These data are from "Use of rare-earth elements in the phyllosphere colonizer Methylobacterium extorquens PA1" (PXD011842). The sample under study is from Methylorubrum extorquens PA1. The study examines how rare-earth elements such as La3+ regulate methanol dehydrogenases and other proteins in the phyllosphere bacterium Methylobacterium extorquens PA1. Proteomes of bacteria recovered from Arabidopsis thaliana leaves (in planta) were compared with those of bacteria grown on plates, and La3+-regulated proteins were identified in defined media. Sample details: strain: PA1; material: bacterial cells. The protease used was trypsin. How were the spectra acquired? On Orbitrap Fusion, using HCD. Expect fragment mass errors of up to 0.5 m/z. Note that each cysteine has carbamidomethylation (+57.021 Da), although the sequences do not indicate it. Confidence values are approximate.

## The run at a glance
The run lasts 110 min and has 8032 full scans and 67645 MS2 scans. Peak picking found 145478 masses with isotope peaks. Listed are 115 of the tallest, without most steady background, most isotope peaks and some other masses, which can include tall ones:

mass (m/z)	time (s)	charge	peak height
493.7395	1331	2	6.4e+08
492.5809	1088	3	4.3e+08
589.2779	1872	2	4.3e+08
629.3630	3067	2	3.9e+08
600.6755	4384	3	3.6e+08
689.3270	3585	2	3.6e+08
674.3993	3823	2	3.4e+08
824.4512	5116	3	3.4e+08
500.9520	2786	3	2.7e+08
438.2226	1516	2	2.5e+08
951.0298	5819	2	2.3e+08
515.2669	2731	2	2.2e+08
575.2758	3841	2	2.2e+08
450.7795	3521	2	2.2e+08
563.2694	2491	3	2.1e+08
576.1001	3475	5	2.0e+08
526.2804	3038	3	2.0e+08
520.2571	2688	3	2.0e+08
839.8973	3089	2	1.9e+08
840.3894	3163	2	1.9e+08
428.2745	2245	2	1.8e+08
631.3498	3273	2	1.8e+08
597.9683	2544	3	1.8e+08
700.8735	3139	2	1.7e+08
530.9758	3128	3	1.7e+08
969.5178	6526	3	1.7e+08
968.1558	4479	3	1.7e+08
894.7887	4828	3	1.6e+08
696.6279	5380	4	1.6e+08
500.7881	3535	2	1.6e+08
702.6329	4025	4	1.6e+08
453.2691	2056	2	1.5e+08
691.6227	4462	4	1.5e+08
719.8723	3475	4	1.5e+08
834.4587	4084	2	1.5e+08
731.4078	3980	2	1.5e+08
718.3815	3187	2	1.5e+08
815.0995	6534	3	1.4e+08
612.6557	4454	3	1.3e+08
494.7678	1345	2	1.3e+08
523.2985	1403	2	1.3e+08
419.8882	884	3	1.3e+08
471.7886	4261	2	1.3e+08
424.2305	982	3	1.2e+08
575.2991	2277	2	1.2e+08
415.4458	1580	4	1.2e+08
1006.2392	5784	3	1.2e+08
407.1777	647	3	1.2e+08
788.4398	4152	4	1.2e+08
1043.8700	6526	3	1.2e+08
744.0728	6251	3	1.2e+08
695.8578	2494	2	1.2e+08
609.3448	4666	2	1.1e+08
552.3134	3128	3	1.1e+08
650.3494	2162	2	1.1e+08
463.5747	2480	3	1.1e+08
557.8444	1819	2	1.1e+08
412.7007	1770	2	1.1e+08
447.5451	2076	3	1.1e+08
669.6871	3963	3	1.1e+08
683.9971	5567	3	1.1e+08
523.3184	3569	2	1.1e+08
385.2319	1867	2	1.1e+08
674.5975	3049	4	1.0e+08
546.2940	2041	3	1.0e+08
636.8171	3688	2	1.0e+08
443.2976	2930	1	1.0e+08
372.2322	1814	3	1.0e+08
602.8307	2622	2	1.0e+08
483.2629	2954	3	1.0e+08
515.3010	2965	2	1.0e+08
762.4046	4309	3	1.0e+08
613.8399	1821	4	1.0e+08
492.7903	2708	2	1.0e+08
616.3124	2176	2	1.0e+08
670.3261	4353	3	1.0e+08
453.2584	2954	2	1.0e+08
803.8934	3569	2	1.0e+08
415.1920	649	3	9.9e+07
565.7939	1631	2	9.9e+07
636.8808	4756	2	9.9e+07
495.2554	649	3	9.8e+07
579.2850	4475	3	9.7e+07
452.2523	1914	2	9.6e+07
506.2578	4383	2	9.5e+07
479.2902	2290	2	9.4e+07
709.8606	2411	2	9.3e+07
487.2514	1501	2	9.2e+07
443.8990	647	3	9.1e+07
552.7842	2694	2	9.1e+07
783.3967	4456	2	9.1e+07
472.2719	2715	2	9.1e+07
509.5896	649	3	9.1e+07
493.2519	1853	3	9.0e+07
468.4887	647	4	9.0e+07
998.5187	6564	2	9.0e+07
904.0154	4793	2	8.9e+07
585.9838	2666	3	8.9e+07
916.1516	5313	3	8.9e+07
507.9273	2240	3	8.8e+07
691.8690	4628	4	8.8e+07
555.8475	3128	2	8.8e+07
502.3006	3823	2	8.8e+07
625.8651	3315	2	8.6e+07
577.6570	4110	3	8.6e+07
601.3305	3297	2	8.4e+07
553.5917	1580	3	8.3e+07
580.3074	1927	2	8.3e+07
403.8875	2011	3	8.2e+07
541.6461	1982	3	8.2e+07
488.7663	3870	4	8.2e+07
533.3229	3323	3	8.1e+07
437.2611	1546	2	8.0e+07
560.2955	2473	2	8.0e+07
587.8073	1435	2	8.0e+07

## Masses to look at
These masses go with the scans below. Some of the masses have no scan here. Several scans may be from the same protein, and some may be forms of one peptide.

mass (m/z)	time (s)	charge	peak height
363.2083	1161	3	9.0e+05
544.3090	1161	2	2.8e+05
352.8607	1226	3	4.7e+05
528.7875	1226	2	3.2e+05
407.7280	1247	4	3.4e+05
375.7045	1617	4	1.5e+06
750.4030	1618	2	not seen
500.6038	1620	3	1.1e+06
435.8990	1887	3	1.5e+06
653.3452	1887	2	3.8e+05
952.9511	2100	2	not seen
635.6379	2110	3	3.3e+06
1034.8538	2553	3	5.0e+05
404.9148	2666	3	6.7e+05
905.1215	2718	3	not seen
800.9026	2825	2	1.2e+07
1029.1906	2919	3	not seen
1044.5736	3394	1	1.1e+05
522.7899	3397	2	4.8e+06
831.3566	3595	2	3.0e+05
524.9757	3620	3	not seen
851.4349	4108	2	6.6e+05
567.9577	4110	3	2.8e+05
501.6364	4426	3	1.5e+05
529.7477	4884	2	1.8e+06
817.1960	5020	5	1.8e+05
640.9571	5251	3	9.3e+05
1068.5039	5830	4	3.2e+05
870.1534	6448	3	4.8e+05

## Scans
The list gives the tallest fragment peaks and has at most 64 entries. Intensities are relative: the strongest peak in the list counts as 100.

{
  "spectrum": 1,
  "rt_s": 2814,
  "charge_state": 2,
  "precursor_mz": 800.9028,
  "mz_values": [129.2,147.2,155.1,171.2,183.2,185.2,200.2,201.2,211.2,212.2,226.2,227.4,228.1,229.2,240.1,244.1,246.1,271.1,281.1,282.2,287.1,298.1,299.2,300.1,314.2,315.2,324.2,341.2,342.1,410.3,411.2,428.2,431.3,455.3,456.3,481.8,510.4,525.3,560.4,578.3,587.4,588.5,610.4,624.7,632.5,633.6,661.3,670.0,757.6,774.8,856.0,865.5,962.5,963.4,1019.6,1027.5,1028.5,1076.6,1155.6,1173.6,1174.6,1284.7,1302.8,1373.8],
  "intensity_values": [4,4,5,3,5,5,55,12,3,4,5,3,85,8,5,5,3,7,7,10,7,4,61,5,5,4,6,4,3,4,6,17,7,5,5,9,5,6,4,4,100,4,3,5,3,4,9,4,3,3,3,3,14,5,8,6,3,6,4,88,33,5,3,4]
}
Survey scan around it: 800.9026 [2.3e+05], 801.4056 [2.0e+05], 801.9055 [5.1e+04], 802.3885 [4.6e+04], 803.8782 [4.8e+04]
Best hit: NLAEPGGPGFTEGQVK
Estimated confidence: 99%
From: Cytochrome c1 (KEC54_14390, A0AAX3W8Q0, Methylorubrum extorquens)
Assignments: 147.2 is y1, 246.1 is y2, 431.3 is y4, 560.4 is y5, 661.3 is y6, 865.5 is y8, 962.5 is y9, 481.8 is y9 2+, 1019.6 is y10, 510.4 is y10 2+, 1076.6 is y11, 1173.6 is y12, 587.4 is y12 2+, 1373.8 is y14, 228.1 is b2, 299.2 is b3, 428.2 is b4, 525.3 is b5, 129.2 is y1-H2O, 1155.6 is y12-H2O, 1284.7 is y13-H2O, 211.2 is b2-NH3, 281.1 is b3-H2O, 282.2 is b3-NH3, 410.3 is b4-H2O, 411.2 is b4-NH3, 200.2 is a2, 963.4 is y9 M+1, 1174.6 is y12 M+1

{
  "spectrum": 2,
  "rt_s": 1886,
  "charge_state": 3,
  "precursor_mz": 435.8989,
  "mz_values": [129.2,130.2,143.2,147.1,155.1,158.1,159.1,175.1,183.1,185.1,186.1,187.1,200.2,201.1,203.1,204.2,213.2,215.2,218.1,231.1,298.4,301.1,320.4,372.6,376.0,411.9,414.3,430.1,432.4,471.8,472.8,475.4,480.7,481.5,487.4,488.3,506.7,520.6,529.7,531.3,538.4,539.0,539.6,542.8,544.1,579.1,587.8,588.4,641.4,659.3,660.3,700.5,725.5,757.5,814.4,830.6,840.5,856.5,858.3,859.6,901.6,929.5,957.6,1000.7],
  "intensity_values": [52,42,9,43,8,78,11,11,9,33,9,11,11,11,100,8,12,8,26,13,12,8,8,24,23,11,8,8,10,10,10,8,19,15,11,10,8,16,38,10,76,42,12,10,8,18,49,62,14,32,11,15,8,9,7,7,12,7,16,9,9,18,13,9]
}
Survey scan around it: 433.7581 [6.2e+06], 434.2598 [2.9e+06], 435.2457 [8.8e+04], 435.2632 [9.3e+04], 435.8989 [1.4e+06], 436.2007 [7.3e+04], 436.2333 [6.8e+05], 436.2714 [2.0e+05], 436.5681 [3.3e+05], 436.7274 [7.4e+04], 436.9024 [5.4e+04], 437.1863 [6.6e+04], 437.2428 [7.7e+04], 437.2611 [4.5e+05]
Best hit: MVDTDRIVGTAK
Estimated confidence: 99%
From: CsbD-like domain-containing protein (BK022_13120, A0A1S1P3S1, Methylorubrum extorquens)
Assignments: 147.1 is y1, 218.1 is y2, 588.4 is y6, 372.6 is y7 2+, 859.6 is y8, 480.7 is y9 2+, 538.4 is y10 2+, 587.8 is y11 2+, 231.1 is b2, 301.1 is y3-H2O, 544.1 is b5-H2O, 814.4 is b7-NH3, 203.1 is a2

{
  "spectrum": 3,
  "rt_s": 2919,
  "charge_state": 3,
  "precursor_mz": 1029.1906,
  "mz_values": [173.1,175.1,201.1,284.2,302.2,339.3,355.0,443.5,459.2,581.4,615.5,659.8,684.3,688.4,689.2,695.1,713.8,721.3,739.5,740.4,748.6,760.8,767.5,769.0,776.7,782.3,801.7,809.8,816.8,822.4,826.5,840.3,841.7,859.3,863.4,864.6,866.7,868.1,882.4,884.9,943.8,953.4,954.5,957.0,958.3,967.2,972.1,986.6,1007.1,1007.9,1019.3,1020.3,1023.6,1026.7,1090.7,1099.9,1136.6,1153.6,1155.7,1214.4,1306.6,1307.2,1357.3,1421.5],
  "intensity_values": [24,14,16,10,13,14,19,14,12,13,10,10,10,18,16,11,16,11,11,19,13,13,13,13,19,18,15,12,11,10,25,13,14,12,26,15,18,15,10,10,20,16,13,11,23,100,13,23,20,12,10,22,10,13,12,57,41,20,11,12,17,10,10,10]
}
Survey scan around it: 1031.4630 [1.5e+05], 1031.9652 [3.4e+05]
Best hit: TVTATGQTKPPAPGQTQGDISSVSQEQMLK
Estimated confidence: 99%
From: Uncharacterized protein (KEC54_12430, A0AAX3WN68, Methylorubrum extorquens)
Assignments: 863.4 is y7, 1136.6 is y10, 967.2 is y18 2+, 1099.9 is y21 2+, 1214.4 is y23 2+, 1306.6 is y25 2+, 1357.3 is y26 2+, 201.1 is b2, 302.2 is b3, 1153.6 is b12, 769.0 is b16 2+, 1019.3 is b21 2+, 1155.7 is b24 2+, 1090.7 is y21-H2O 2+, 284.2 is b3-H2O, 173.1 is a2, 864.6 is y7 M+1

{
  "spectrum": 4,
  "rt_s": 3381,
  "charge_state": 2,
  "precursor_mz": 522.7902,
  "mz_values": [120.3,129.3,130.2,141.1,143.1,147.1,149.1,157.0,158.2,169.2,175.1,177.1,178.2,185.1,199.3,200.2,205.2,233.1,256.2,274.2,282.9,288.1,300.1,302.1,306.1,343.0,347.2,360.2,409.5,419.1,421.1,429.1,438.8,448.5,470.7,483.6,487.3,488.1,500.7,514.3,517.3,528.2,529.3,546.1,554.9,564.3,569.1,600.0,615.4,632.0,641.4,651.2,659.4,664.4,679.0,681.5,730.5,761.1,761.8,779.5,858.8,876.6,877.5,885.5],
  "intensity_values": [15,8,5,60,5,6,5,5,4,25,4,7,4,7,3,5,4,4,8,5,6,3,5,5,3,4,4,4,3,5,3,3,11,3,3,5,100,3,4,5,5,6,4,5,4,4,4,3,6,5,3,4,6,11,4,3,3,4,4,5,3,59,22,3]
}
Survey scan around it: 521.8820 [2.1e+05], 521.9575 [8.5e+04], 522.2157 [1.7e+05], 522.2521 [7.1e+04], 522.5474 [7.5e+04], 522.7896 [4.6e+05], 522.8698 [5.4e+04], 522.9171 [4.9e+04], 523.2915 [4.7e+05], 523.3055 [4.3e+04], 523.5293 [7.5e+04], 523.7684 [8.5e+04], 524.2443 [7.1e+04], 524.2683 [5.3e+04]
Best hit: APPDFSVLAK
Estimated confidence: 99%
From: Cytochrome c1 (KEC54_14390, A0AAX3W8Q0, Methylorubrum extorquens)
Assignments: 147.1 is y1, 517.3 is y5, 664.4 is y6, 779.5 is y7, 876.6 is y8, 438.8 is y8 2+, 487.3 is y9 2+, 169.2 is b2, 528.2 is b5, 615.4 is b6, 129.3 is y1-H2O, 200.2 is y2-H2O, 141.1 is a2, 120.3 is Imm-F, 877.5 is y8 M+1

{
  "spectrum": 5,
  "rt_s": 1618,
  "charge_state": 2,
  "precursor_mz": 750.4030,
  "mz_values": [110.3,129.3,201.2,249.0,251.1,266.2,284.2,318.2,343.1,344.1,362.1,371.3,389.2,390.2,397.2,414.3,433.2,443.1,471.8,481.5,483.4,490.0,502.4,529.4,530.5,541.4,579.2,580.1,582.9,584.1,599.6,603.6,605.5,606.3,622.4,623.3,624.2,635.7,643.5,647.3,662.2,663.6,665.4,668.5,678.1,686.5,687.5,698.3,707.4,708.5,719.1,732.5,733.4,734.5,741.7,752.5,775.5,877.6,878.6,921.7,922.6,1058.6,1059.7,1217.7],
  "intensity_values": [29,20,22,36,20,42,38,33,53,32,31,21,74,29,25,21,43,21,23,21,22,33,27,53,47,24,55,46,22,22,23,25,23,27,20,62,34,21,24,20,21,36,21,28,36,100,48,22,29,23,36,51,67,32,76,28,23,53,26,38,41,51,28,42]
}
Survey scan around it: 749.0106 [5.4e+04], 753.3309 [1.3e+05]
Best hit: VGGEVHGLQPELHK
Estimated confidence: 99%
From: Cytochrome c1 (KEC54_14390, A0AAX3W8Q0, Methylorubrum extorquens)
Assignments: 284.2 is y2, 397.2 is y3, 623.3 is y5, 433.2 is y7 2+, 921.7 is y8, 1058.6 is y9, 343.1 is b4, 579.2 is b6, 877.6 is b9, 266.2 is y2-H2O, 606.3 is y5-NH3, 414.3 is a5, 129.3 is a2 or y1-H2O, 741.7 is precursor-H2O 2+, 110.3 is Imm-H, 878.6 is b9 M+1, 1059.7 is y9 M+1

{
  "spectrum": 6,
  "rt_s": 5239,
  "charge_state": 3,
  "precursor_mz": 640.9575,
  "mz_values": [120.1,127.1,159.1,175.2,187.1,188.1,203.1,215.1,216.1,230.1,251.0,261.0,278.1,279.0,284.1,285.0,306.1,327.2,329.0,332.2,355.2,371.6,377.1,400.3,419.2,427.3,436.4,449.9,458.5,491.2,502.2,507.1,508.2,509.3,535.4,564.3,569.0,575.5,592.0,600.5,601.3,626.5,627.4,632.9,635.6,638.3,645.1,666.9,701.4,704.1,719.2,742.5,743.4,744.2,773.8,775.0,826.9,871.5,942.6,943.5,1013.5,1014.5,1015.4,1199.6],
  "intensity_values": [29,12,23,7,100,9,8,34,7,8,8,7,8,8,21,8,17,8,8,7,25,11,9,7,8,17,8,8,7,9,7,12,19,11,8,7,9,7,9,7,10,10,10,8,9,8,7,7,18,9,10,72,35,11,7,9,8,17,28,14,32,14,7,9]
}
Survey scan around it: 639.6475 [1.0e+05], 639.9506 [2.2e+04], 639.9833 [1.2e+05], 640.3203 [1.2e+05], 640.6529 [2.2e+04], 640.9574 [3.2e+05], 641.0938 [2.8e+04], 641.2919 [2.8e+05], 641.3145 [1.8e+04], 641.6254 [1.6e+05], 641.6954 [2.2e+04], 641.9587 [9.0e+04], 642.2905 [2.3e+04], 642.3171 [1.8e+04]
Best hit: DVSAFMAWAAEPHMMAR
Estimated confidence: 99%
From: Cytochrome c1 (KEC54_14390, A0AAX3W8Q0, Methylorubrum extorquens)
Assignments: 175.2 is y1, 377.1 is y3, 508.2 is y4, 742.5 is y6, 871.5 is y7, 436.4 is y7 2+, 942.6 is y8, 1013.5 is y9, 1199.6 is y10, 600.5 is y10 2+, 701.4 is y12 2+, 775.0 is y13 2+, 215.1 is b2, 491.2 is y4-NH3, 284.1 is b3-H2O, 355.2 is b4-H2O, 502.2 is b5-H2O, 187.1 is a2, 120.1 is Imm-F, 159.1 is Imm-W, 743.4 is y6 M+1, 943.5 is y8 M+1, 1014.5 is y9 M+1

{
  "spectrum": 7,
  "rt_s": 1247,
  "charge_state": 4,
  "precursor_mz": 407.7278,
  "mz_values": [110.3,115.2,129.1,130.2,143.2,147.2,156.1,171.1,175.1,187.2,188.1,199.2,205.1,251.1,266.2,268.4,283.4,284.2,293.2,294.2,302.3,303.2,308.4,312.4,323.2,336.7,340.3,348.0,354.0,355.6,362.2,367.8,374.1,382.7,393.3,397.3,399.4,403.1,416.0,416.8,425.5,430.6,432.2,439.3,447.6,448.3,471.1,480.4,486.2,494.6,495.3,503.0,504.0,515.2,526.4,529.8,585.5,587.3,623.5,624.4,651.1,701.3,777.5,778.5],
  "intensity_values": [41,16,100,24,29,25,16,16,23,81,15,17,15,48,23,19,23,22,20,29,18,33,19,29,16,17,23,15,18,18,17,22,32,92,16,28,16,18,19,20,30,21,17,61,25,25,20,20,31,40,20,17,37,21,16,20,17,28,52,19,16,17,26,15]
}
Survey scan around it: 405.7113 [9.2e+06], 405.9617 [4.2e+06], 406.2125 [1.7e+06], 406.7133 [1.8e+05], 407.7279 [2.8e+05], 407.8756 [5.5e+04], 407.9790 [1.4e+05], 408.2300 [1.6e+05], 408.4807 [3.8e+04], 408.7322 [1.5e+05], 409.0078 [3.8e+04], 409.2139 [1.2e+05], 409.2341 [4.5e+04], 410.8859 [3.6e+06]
Compared with scan 5, this peptide measures about 128.09 Da heavier. Shared peaks include scan 5's y2, y3 and y5.
Best hit: KVGGEVHGLQPELHK
Estimated confidence: 99%
From: Cytochrome c1 (KEC54_14390, A0AAX3W8Q0, Methylorubrum extorquens)
Assignments: 147.2 is y1, 284.2 is y2, 397.3 is y3, 526.4 is y4, 623.5 is y5, 529.8 is y9 2+, 382.7 is b8 2+, 439.3 is b9 2+, 129.1 is y1-H2O, 266.2 is y2-H2O, 110.3 is Imm-H, 624.4 is y5 M+1

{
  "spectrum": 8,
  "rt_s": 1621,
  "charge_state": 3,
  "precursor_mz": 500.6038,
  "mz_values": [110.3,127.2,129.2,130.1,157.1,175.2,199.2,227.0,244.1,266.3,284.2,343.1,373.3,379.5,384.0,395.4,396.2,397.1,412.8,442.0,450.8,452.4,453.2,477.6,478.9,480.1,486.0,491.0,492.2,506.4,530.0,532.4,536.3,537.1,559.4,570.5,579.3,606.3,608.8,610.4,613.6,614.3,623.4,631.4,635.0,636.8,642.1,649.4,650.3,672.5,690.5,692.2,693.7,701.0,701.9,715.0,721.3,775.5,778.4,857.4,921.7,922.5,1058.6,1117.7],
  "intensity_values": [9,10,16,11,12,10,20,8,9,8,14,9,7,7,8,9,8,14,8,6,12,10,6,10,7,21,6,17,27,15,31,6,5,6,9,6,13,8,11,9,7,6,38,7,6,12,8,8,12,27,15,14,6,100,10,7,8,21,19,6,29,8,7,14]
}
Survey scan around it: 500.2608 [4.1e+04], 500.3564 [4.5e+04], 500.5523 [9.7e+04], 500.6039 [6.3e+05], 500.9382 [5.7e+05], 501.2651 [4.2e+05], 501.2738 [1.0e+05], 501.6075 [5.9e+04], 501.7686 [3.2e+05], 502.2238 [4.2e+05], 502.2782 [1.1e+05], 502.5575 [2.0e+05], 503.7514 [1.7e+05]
The same neutral mass as scan 5, at another charge and at about the same time. The peaks in common include scan 5's b4, y2, y5, y8 and y9.
Best hit: VGGEVHGLQPELHK
Estimated confidence: 99%
From: Cytochrome c1 (KEC54_14390, A0AAX3W8Q0, Methylorubrum extorquens)
Assignments: 284.2 is y2, 199.2 is y3 2+, 623.4 is y5, 921.7 is y8, 1058.6 is y9, 530.0 is y9 2+, 672.5 is y12 2+, 701.0 is y13 2+, 157.1 is b2, 343.1 is b4, 608.8 is b12 2+, 266.3 is y2-H2O, 606.3 is y5-NH3, 570.5 is y10-H2O 2+, 635.0 is y11-H2O 2+, 478.9 is b10-H2O 2+, 129.2 is a2 or y1-H2O, 452.4 is y8-H2O 2+ or b13 3+, 579.3 is b6 or y10 2+, 110.3 is Imm-H, 922.5 is y8 M+1

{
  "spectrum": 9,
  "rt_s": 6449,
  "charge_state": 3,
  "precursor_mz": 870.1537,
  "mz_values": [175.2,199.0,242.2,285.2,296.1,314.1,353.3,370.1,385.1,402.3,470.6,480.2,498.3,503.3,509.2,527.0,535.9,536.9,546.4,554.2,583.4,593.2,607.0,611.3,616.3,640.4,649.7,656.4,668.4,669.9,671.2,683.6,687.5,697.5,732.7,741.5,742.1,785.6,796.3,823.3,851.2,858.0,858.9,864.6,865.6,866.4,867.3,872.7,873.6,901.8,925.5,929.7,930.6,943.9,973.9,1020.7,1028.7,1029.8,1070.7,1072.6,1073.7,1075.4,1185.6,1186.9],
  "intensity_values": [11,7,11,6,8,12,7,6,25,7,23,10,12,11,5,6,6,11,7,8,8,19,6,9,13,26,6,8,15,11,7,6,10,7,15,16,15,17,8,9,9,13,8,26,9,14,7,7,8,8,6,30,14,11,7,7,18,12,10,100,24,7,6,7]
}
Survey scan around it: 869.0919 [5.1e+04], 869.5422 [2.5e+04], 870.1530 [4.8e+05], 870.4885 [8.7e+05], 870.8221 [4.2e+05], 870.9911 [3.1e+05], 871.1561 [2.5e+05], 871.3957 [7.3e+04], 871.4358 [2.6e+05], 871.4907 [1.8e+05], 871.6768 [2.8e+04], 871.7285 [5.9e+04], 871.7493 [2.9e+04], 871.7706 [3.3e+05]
Best hit: QLGVTSQDIAGILNAVVGGQAITQVR
Estimated confidence: 90%
From: Efflux RND transporter permease subunit (KEC54_24260, A0AAX3WFM4, Methylorubrum extorquens)
Assignments: 175.2 is y1, 402.3 is y3, 503.3 is y4, 616.3 is y5, 687.5 is y6, 872.7 is y8, 929.7 is y9, 1028.7 is y10, 242.2 is b2, 1070.7 is b11, 741.5 is b15 2+, 925.5 is b9-NH3, 732.7 is b15-H2O 2+, 930.6 is y9 M+1, 1029.8 is y10 M+1

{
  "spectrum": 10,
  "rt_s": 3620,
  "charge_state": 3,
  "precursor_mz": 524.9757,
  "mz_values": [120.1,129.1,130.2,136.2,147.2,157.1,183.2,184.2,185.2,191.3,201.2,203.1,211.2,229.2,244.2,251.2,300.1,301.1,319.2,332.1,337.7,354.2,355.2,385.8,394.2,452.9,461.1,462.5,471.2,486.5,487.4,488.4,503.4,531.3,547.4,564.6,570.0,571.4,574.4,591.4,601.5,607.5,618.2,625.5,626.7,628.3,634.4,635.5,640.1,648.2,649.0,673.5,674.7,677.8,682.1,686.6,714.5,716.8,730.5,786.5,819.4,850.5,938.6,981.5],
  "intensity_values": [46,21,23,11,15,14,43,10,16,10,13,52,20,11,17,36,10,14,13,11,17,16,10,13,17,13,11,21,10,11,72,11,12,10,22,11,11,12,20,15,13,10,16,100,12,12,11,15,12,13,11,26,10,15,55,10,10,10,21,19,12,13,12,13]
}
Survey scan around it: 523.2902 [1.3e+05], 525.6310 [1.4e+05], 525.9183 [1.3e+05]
Best hit: LPIGVGIHLVSDQPK
Estimated confidence: 99%
From: Efflux RND transporter permease subunit (KEC54_24260, A0AAX3WFM4, Methylorubrum extorquens)
Assignments: 147.2 is y1, 244.2 is y2, 487.4 is y4, 574.4 is y5, 673.5 is y6, 786.5 is y7, 547.4 is y10 2+, 625.5 is y12 2+, 682.1 is y13 2+, 730.5 is y14 2+, 211.2 is b2, 601.5 is b12 2+, 129.1 is y1-H2O, 130.2 is y1-NH3, 183.2 is a2, 462.5 is y8 2+ or b5-H2O, 488.4 is y4 M+1, 674.7 is y6 M+1

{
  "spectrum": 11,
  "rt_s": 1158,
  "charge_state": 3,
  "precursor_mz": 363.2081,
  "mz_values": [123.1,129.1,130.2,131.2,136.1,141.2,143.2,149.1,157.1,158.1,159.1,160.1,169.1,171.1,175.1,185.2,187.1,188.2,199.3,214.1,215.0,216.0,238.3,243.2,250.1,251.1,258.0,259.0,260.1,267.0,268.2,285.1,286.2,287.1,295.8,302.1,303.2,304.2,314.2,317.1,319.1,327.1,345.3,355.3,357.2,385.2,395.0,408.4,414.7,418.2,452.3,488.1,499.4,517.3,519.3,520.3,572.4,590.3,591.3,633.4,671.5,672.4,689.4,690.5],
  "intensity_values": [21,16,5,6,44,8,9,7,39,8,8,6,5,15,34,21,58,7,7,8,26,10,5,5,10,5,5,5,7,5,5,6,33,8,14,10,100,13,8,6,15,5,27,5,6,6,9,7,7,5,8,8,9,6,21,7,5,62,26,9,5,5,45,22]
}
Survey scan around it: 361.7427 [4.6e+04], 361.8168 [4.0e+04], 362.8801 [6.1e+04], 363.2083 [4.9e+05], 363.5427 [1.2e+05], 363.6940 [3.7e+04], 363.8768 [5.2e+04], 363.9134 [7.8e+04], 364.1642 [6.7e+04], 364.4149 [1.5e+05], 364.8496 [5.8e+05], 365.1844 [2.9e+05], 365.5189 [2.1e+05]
Best hit: LADVVATDKR
Estimated confidence: 99%
From: Efflux RND transporter permease subunit (KEC54_24260, A0AAX3WFM4, Methylorubrum extorquens)
Assignments: 175.1 is y1, 303.2 is y2, 418.2 is y3, 519.3 is y4, 590.3 is y5, 295.8 is y5 2+, 689.4 is y6, 345.3 is y6 2+, 395.0 is y7 2+, 452.3 is y8 2+, 302.1 is y8 3+, 185.2 is b2, 250.1 is b5 2+, 286.2 is y2-NH3, 157.1 is a2 or y1-H2O, 520.3 is y4 M+1, 591.3 is y5 M+1, 690.5 is y6 M+1

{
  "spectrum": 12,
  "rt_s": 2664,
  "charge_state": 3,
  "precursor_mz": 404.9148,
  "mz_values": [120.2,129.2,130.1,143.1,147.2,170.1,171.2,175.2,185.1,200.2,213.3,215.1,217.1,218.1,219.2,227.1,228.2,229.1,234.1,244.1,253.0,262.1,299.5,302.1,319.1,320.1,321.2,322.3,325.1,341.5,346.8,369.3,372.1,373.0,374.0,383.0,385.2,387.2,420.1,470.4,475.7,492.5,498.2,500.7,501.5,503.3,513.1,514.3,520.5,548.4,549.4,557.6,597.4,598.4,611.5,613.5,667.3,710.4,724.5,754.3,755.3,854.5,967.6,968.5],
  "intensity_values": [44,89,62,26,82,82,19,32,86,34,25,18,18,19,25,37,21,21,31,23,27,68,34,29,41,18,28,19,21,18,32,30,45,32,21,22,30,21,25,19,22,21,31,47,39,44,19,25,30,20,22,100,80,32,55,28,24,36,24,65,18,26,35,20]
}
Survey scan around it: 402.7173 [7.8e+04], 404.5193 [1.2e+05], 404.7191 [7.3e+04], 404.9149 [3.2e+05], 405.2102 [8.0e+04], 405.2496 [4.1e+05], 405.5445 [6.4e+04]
Best hit: VLRVEILQDK
Estimated confidence: 99%
From: Efflux RND transporter permease subunit (KEC54_24260, A0AAX3WFM4, Methylorubrum extorquens)
Assignments: 147.2 is y1, 262.1 is y2, 503.3 is y4, 500.7 is y8 2+, 557.6 is y9 2+, 213.3 is b2, 369.3 is b3, 597.4 is b5, 299.5 is b5 2+, 710.4 is b6, 548.4 is y9-H2O 2+, 185.1 is a2 or b3 2+, 598.4 is b5 M+1

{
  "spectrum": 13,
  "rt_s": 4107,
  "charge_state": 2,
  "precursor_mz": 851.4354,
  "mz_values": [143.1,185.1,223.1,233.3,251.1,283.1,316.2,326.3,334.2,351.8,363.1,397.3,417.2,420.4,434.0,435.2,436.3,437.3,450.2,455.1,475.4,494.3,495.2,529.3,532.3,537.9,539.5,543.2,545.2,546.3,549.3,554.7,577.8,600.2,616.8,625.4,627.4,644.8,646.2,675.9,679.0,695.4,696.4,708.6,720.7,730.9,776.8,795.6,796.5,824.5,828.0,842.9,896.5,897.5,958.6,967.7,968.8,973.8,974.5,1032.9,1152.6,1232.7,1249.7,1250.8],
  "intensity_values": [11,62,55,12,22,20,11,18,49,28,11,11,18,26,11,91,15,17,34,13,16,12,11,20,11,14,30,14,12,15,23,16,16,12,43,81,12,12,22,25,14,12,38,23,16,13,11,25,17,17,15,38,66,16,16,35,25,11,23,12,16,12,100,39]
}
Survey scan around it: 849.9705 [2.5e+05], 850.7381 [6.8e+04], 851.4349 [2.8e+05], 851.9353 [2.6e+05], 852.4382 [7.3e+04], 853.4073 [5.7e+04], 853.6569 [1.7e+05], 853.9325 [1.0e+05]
Best hit: SYTTPGQATVFVQFR
Estimated confidence: 99%
From: Efflux RND transporter permease subunit (KEC54_24260, A0AAX3WFM4, Methylorubrum extorquens)
Assignments: 450.2 is y3, 549.3 is y4, 696.4 is y5, 795.6 is y6, 896.5 is y7, 967.7 is y8, 1152.6 is y10, 1249.7 is y11, 625.4 is y11 2+, 675.9 is y12 2+, 251.1 is b2, 334.2 is b3-H2O, 435.2 is b4-H2O, 223.1 is a2, 532.3 is b5-H2O or y4-NH3, 842.9 is precursor-H2O 2+, 436.3 is b4-H2O M+1, 897.5 is y7 M+1, 968.8 is y8 M+1, 1250.8 is y11 M+1

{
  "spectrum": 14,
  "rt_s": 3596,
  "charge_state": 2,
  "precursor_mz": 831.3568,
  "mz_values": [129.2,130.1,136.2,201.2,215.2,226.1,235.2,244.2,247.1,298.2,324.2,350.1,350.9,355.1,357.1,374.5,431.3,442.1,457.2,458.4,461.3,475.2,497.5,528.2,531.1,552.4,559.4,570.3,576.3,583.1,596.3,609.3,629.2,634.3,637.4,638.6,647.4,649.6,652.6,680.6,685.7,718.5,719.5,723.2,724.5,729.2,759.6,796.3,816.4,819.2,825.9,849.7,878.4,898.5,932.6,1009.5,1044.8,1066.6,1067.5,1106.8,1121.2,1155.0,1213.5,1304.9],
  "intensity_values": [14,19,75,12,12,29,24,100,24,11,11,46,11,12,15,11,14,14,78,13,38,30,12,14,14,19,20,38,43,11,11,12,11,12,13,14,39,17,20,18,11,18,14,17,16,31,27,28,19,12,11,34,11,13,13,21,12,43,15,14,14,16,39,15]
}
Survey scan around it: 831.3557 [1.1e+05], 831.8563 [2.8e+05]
Best hit: ADYVFGCMAAN[Deamidated]GQTR
Estimated confidence: 98%
From: Orf3 (P71515, Methylorubrum extorquens)
Assignments: 461.3 is y4, 576.3 is y5, 647.4 is y6, 718.5 is y7, 849.7 is y8, 1009.5 is y9, 1066.6 is y10, 1213.5 is y11, 350.1 is b3, 596.3 is b5, 431.3 is b4-H2O, 136.2 is Imm-Y, 350.9 is b3 M+1, 1067.5 is y10 M+1

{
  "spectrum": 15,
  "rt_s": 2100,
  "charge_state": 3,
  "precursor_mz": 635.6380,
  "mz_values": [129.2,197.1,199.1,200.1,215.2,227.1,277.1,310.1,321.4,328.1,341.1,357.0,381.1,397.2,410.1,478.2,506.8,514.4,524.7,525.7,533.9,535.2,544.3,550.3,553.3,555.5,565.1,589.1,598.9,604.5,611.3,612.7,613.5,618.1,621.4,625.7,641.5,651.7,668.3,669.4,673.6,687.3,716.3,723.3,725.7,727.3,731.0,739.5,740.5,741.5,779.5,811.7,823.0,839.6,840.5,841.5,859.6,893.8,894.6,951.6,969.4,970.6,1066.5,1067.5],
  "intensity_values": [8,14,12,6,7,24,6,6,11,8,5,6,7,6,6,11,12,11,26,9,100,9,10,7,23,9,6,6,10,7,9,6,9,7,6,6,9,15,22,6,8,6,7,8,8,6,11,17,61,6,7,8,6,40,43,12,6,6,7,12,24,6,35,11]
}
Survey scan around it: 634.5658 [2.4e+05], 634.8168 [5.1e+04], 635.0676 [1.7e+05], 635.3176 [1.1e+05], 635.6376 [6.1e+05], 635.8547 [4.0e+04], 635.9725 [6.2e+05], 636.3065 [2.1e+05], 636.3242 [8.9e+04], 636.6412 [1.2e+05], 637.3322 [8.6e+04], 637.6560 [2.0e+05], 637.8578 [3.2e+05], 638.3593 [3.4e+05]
Best hit: NDKGEPVVPETADQYSR
Estimated confidence: 99%
From: Cytochrome c1 (KEC54_14390, A0AAX3W8Q0, Methylorubrum extorquens)
Assignments: 553.3 is y4, 668.3 is y5, 739.5 is y6, 840.5 is y7, 969.4 is y8, 1066.5 is y9, 544.3 is b5, 641.5 is b6, 321.4 is b6 2+, 740.5 is b7, 839.6 is b8, 397.2 is b4-H2O, 669.4 is y5 M+1, 741.5 is b7 M+1, 841.5 is y7 M+1, 970.6 is y8 M+1, 1067.5 is y9 M+1

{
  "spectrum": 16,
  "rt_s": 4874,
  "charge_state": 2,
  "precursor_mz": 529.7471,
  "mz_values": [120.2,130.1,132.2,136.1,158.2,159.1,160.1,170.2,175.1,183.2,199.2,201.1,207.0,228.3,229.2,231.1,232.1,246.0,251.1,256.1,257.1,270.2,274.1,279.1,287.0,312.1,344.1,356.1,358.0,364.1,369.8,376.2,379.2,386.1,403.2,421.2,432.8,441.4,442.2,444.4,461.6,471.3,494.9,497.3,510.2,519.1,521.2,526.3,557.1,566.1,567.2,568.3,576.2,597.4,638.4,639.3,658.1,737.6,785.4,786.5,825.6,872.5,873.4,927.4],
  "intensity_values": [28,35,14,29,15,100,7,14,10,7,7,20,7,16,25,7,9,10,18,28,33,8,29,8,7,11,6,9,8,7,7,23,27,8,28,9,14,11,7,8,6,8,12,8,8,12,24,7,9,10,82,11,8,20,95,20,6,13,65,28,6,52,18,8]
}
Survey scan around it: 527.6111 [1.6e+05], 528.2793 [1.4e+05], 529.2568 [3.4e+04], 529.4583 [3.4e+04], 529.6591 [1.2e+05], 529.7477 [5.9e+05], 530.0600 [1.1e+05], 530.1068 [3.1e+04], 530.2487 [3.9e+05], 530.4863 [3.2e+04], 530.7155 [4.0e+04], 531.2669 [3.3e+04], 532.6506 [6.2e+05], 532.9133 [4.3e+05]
Best hit: WSFAGMFGR
Estimated confidence: 99%
From: Cytochrome c1 (KEC54_14390, A0AAX3W8Q0, Methylorubrum extorquens)
Assignments: 175.1 is y1, 232.1 is y2, 379.2 is y3, 510.2 is y4, 567.2 is y5, 638.4 is y6, 785.4 is y7, 872.5 is y8, 274.1 is b2, 421.2 is b3, 158.2 is y1-NH3, 256.1 is b2-H2O, 403.2 is b3-H2O, 246.0 is a2, 120.2 is Imm-F, 568.3 is y5 M+1, 639.3 is y6 M+1, 786.5 is y7 M+1, 873.4 is y8 M+1

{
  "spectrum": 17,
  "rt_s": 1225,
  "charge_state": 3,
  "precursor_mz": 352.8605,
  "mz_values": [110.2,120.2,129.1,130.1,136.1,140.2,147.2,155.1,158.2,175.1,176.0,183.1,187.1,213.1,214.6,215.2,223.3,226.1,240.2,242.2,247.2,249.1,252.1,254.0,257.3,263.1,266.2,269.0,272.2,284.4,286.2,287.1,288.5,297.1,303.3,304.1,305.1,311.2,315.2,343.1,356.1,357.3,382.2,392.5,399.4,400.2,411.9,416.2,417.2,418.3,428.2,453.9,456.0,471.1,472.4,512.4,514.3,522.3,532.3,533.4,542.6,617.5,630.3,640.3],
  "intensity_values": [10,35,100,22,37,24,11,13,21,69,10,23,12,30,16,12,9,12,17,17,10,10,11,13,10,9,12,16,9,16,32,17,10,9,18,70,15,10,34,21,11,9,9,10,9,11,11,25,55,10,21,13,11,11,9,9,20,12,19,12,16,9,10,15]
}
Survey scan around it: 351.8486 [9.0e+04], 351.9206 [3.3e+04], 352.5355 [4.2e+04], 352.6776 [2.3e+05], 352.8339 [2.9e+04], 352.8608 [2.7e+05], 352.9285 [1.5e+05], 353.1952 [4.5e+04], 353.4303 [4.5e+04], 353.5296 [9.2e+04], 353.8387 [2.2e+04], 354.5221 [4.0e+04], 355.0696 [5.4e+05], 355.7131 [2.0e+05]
Best hit: LKADPDIER
Estimated confidence: 95%
From: Efflux RND transporter permease subunit (KEC54_24260, A0AAX3WFM4, Methylorubrum extorquens)
Assignments: 175.1 is y1, 304.1 is y2, 417.2 is y3, 532.3 is y4, 315.2 is y5 2+, 472.4 is y8 2+, 242.2 is b2, 428.2 is b4, 214.6 is b4 2+, 640.3 is b6, 418.3 is y3 M+1

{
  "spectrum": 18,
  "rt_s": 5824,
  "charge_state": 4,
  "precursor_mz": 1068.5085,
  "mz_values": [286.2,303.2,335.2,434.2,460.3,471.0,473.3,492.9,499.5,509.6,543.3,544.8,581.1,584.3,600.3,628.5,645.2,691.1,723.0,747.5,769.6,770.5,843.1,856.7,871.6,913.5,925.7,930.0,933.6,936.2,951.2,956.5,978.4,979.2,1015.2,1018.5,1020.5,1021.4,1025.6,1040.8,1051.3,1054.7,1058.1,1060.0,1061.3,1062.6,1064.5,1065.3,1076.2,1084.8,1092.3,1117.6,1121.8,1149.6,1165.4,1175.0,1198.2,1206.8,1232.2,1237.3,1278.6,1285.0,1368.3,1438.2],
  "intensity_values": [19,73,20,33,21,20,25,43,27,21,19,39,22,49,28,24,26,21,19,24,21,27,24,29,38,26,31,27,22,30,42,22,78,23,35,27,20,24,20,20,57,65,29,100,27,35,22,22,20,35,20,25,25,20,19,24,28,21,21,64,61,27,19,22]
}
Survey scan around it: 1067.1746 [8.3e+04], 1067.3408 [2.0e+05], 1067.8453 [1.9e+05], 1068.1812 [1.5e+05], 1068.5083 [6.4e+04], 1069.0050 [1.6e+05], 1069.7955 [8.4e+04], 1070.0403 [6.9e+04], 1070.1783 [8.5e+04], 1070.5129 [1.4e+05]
Best hit: unknown

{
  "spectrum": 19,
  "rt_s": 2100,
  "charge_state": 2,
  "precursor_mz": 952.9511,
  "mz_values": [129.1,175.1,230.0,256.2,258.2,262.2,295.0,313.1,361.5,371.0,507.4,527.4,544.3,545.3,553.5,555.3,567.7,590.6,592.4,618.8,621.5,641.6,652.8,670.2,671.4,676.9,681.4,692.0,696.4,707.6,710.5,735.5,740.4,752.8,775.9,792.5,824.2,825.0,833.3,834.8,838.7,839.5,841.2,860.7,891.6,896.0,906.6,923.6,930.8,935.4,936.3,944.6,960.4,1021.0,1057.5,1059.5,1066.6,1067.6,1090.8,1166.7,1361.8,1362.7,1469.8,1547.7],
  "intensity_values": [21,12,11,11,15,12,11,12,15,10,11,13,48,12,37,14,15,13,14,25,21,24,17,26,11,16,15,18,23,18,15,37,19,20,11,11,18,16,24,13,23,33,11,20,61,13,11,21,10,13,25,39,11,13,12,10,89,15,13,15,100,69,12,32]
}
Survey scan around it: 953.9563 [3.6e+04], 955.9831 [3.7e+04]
The same neutral mass as scan 15, in a different charge state and at about the same time. The peaks in common include scan 15's b5, b7, b8, y4 and y9.
Best hit: NDKGEPVVPETADQYSR
Estimated confidence: 99%
From: Cytochrome c1 (KEC54_14390, A0AAX3W8Q0, Methylorubrum extorquens)
Assignments: 175.1 is y1, 262.2 is y2, 553.5 is y4, 1066.6 is y9, 1361.8 is y12, 681.4 is y12 2+, 1547.7 is y14, 838.7 is y15 2+, 896.0 is y16 2+, 230.0 is b2, 544.3 is b5, 740.4 is b7, 839.5 is b8, 1166.7 is b11, 676.9 is b13 2+, 527.4 is b5-NH3, 545.3 is b5 M+1, 1067.6 is y9 M+1, 1362.7 is y12 M+1

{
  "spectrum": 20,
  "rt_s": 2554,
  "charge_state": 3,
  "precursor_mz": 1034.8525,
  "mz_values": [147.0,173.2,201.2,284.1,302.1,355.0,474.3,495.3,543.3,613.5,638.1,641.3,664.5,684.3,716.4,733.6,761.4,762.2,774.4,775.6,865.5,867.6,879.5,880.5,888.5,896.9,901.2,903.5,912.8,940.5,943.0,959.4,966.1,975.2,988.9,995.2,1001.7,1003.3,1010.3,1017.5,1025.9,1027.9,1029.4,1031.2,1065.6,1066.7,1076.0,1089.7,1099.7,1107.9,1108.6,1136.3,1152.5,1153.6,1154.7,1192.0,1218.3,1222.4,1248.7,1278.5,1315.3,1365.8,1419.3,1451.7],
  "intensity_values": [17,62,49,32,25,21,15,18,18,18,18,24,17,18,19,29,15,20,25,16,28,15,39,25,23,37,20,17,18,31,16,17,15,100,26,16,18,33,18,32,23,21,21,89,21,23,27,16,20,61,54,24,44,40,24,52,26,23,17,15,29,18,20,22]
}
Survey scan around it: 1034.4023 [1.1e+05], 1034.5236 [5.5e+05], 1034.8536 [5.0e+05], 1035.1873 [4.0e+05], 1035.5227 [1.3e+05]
Best hit: TVTATGQTKPPAPGQTQGDISSVSQEQM[Oxidation]LK via the M+1 peak
Estimated confidence: 75%
Could also be: TVTATGQTKPPAPGQTQ[Deamidated]GDISSVSQEQM[Oxidation]LK, probability 5%
From: Uncharacterized protein (KEC54_12430, A0AAX3WN68, Methylorubrum extorquens)
Assignments for the first candidate: 147.0 is y1, 664.5 is y5, 879.5 is y7, 1065.6 is y9, 1152.5 is y10, 975.2 is y18 2+, 1107.9 is y21 2+, 1222.4 is y23 2+, 201.2 is b2, 302.1 is b3, 474.3 is b5, 888.5 is b9, 774.4 is y6-H2O, 1001.7 is y19-H2O 2+, 284.1 is b3-H2O, 641.3 is b7-H2O, 173.2 is a2, 1010.3 is b21-H2O 2+ or y19 2+, 880.5 is y7 M+1

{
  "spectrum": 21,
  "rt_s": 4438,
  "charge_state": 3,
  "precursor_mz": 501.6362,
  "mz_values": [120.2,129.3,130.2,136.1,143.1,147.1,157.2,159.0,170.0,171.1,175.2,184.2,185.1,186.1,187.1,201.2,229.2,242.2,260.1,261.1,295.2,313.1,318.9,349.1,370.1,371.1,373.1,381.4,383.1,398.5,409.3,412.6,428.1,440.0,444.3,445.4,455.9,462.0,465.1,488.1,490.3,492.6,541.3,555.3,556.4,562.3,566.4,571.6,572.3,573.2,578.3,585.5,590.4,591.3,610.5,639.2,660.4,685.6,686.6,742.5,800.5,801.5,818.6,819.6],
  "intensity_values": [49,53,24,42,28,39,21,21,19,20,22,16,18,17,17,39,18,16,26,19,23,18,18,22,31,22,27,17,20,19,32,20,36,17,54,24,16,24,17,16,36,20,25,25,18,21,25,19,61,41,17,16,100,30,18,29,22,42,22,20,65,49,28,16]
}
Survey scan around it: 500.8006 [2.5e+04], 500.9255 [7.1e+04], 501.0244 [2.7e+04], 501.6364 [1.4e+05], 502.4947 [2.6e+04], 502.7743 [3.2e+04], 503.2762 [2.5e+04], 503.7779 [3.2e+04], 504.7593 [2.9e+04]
Best hit: KLAGYGIDLQALIK
Estimated confidence: 99%
From: Efflux RND transporter permease subunit (KEC54_24260, A0AAX3WFM4, Methylorubrum extorquens)
Assignments: 147.1 is y1, 260.1 is y2, 373.1 is y3, 444.3 is y4, 572.3 is y5, 685.6 is y6, 800.5 is y7, 242.2 is b2, 313.1 is b3, 157.2 is b3 2+, 590.4 is b6, 555.3 is y5-NH3, 295.2 is b3-H2O, 562.3 is a6, 136.1 is Imm-Y, 591.3 is b6 M+1, 686.6 is y6 M+1

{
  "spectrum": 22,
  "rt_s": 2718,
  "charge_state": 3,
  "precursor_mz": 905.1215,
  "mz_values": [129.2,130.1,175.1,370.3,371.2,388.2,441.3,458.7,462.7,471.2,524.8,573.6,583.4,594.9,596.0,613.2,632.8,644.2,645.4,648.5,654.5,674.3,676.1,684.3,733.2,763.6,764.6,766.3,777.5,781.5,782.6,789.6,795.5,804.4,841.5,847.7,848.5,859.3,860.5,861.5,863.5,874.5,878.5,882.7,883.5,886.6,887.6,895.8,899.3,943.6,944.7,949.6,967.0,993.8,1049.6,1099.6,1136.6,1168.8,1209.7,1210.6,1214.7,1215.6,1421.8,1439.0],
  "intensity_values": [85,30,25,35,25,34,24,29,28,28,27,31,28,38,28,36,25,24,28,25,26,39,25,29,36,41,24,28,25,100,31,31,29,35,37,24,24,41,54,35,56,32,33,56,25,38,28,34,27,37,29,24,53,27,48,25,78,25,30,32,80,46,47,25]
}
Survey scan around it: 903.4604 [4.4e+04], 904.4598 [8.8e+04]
Relative to scan 3, this peptide measures about 372.21 Da lighter. The peaks in common include that scan's y7, y10, y18 2+ and y21 2+. Shifted by that mass: scan 3's b12 to 781.5 (b8 here).
Best hit: TGQTKPPAPGQTQGDISSVSQEQMLK
Estimated confidence: 90%
From: Uncharacterized protein (KEC54_12430, A0AAX3WN68, Methylorubrum extorquens)
Assignments: 648.5 is y5, 863.5 is y7, 1049.6 is y9, 1136.6 is y10, 1421.8 is y13, 967.0 is y18 2+, 1099.6 is y21 2+, 388.2 is b4, 781.5 is b8, 878.5 is b9, 733.2 is b15 2+, 789.6 is b16 2+, 129.2 is y1-H2O, 860.5 is b9-H2O, 899.3 is precursor-H2O 3+, 782.6 is b8 M+1, 861.5 is b9-H2O M+1

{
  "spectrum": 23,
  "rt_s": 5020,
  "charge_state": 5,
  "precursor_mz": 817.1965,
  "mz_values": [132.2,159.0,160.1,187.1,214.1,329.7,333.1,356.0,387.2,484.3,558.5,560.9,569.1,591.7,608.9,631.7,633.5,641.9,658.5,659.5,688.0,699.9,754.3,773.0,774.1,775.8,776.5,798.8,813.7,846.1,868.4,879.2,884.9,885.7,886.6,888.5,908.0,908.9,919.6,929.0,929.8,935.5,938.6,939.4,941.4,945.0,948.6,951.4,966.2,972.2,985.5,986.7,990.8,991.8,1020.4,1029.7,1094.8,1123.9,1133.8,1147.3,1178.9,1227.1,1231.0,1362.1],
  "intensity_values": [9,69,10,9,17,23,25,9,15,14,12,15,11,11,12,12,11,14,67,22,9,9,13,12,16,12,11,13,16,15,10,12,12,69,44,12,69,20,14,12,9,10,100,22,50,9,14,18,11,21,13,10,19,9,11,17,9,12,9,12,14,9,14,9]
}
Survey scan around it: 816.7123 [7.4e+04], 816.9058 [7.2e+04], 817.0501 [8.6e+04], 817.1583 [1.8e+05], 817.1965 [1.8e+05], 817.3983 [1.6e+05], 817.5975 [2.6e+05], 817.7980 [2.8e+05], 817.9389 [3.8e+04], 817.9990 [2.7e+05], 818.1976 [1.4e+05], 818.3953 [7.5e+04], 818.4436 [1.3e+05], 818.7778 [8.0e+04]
Best hit: MINDRLPNHGILGEEFGSERADAECVWVLDPIDGTR
Estimated confidence: 90%
From: Histidinol-phosphatase (Mchl_5019, B7KTZ3, Methylorubrum extorquens)
Assignments: 333.1 is y3, 658.5 is y6, 329.7 is y6 2+, 387.2 is y7 2+, 985.5 is y9, 1123.9 is y20 2+, 941.4 is y25 3+, 688.0 is b12 2+, 1133.8 is b20 2+, 1227.1 is b22 2+, 868.4 is y8-H2O, 938.6 is b25 3+ or b17-H2O 2+, 813.7 is precursor-H2O 5+, 159.0 is Imm-W, 659.5 is y6 M+1, 986.7 is y9 M+1

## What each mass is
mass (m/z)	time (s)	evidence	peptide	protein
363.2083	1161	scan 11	LADVVATDKR	Efflux RND transporter permease subunit (A0AAX3WFM4)
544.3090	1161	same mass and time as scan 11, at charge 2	LADVVATDKR	Efflux RND transporter permease subunit (A0AAX3WFM4)
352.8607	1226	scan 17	LKADPDIER	Efflux RND transporter permease subunit (A0AAX3WFM4)
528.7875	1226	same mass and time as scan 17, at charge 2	LKADPDIER	Efflux RND transporter permease subunit (A0AAX3WFM4)
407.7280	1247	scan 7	KVGGEVHGLQPELHK	Cytochrome c1 (A0AAX3W8Q0)
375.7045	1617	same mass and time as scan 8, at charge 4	VGGEVHGLQPELHK	Cytochrome c1 (A0AAX3W8Q0)
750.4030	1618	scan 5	VGGEVHGLQPELHK	Cytochrome c1 (A0AAX3W8Q0)
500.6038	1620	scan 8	VGGEVHGLQPELHK	Cytochrome c1 (A0AAX3W8Q0)
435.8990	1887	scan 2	MVDTDRIVGTAK	CsbD-like domain-containing protein (A0A1S1P3S1)
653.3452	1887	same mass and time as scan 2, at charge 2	MVDTDRIVGTAK	CsbD-like domain-containing protein (A0A1S1P3S1)
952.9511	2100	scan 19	NDKGEPVVPETADQYSR	Cytochrome c1 (A0AAX3W8Q0)
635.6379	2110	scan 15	NDKGEPVVPETADQYSR	Cytochrome c1 (A0AAX3W8Q0)
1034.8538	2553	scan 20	TVTATGQTKPPAPGQTQGDISSVSQEQM[Oxidation]LK via the M+1 peak (modification uncertain)	Uncharacterized protein (A0AAX3WN68)
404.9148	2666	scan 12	VLRVEILQDK	Efflux RND transporter permease subunit (A0AAX3WFM4)
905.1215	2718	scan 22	TGQTKPPAPGQTQGDISSVSQEQMLK	Uncharacterized protein (A0AAX3WN68)
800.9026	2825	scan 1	NLAEPGGPGFTEGQVK	Cytochrome c1 (A0AAX3W8Q0)
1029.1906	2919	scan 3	TVTATGQTKPPAPGQTQGDISSVSQEQMLK	Uncharacterized protein (A0AAX3WN68)
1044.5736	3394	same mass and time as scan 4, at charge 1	APPDFSVLAK	Cytochrome c1 (A0AAX3W8Q0)
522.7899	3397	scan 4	APPDFSVLAK	Cytochrome c1 (A0AAX3W8Q0)
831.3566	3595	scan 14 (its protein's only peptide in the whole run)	ADYVFGCMAAN[Deamidated]GQTR	Orf3 (P71515) (rests on one peptide)
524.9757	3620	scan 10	LPIGVGIHLVSDQPK	Efflux RND transporter permease subunit (A0AAX3WFM4)
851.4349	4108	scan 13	SYTTPGQATVFVQFR	Efflux RND transporter permease subunit (A0AAX3WFM4)
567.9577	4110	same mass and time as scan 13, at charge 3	SYTTPGQATVFVQFR	Efflux RND transporter permease subunit (A0AAX3WFM4)
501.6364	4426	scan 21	KLAGYGIDLQALIK	Efflux RND transporter permease subunit (A0AAX3WFM4)
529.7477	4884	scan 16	WSFAGMFGR	Cytochrome c1 (A0AAX3W8Q0)
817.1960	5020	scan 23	MINDRLPNHGILGEEFGSERADAECVWVLDPIDGTR	Histidinol-phosphatase (B7KTZ3)
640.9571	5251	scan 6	DVSAFMAWAAEPHMMAR	Cytochrome c1 (A0AAX3W8Q0)
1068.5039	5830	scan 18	not assigned	-
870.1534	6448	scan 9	QLGVTSQDIAGILNAVVGGQAITQVR	Efflux RND transporter permease subunit (A0AAX3WFM4)

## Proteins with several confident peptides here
- Scans 1, 4, 5, 6, 7, 8, 15, 16 and 19: 7 peptides of Cytochrome c1 (KEC54_14390, A0AAX3W8Q0, Methylorubrum extorquens). These scans cover residues 36-44, 74-89, 135-144, 220-253 and 281-295 of its 297 residues.
- Scans 3, 20 and 22: 2 peptides of Uncharacterized protein (KEC54_12430, A0AAX3WN68, Methylorubrum extorquens). These scans cover residues 37-66 of its 93 residues.
- Scans 9, 10, 11, 12, 13, 17 and 21: 7 peptides of Efflux RND transporter permease subunit (KEC54_24260, A0AAX3WFM4, Methylorubrum extorquens). These scans cover residues 85-99, 196-209, 314-328, 581-589, 681-690, 704-713 and 716-741 of its 1020 residues.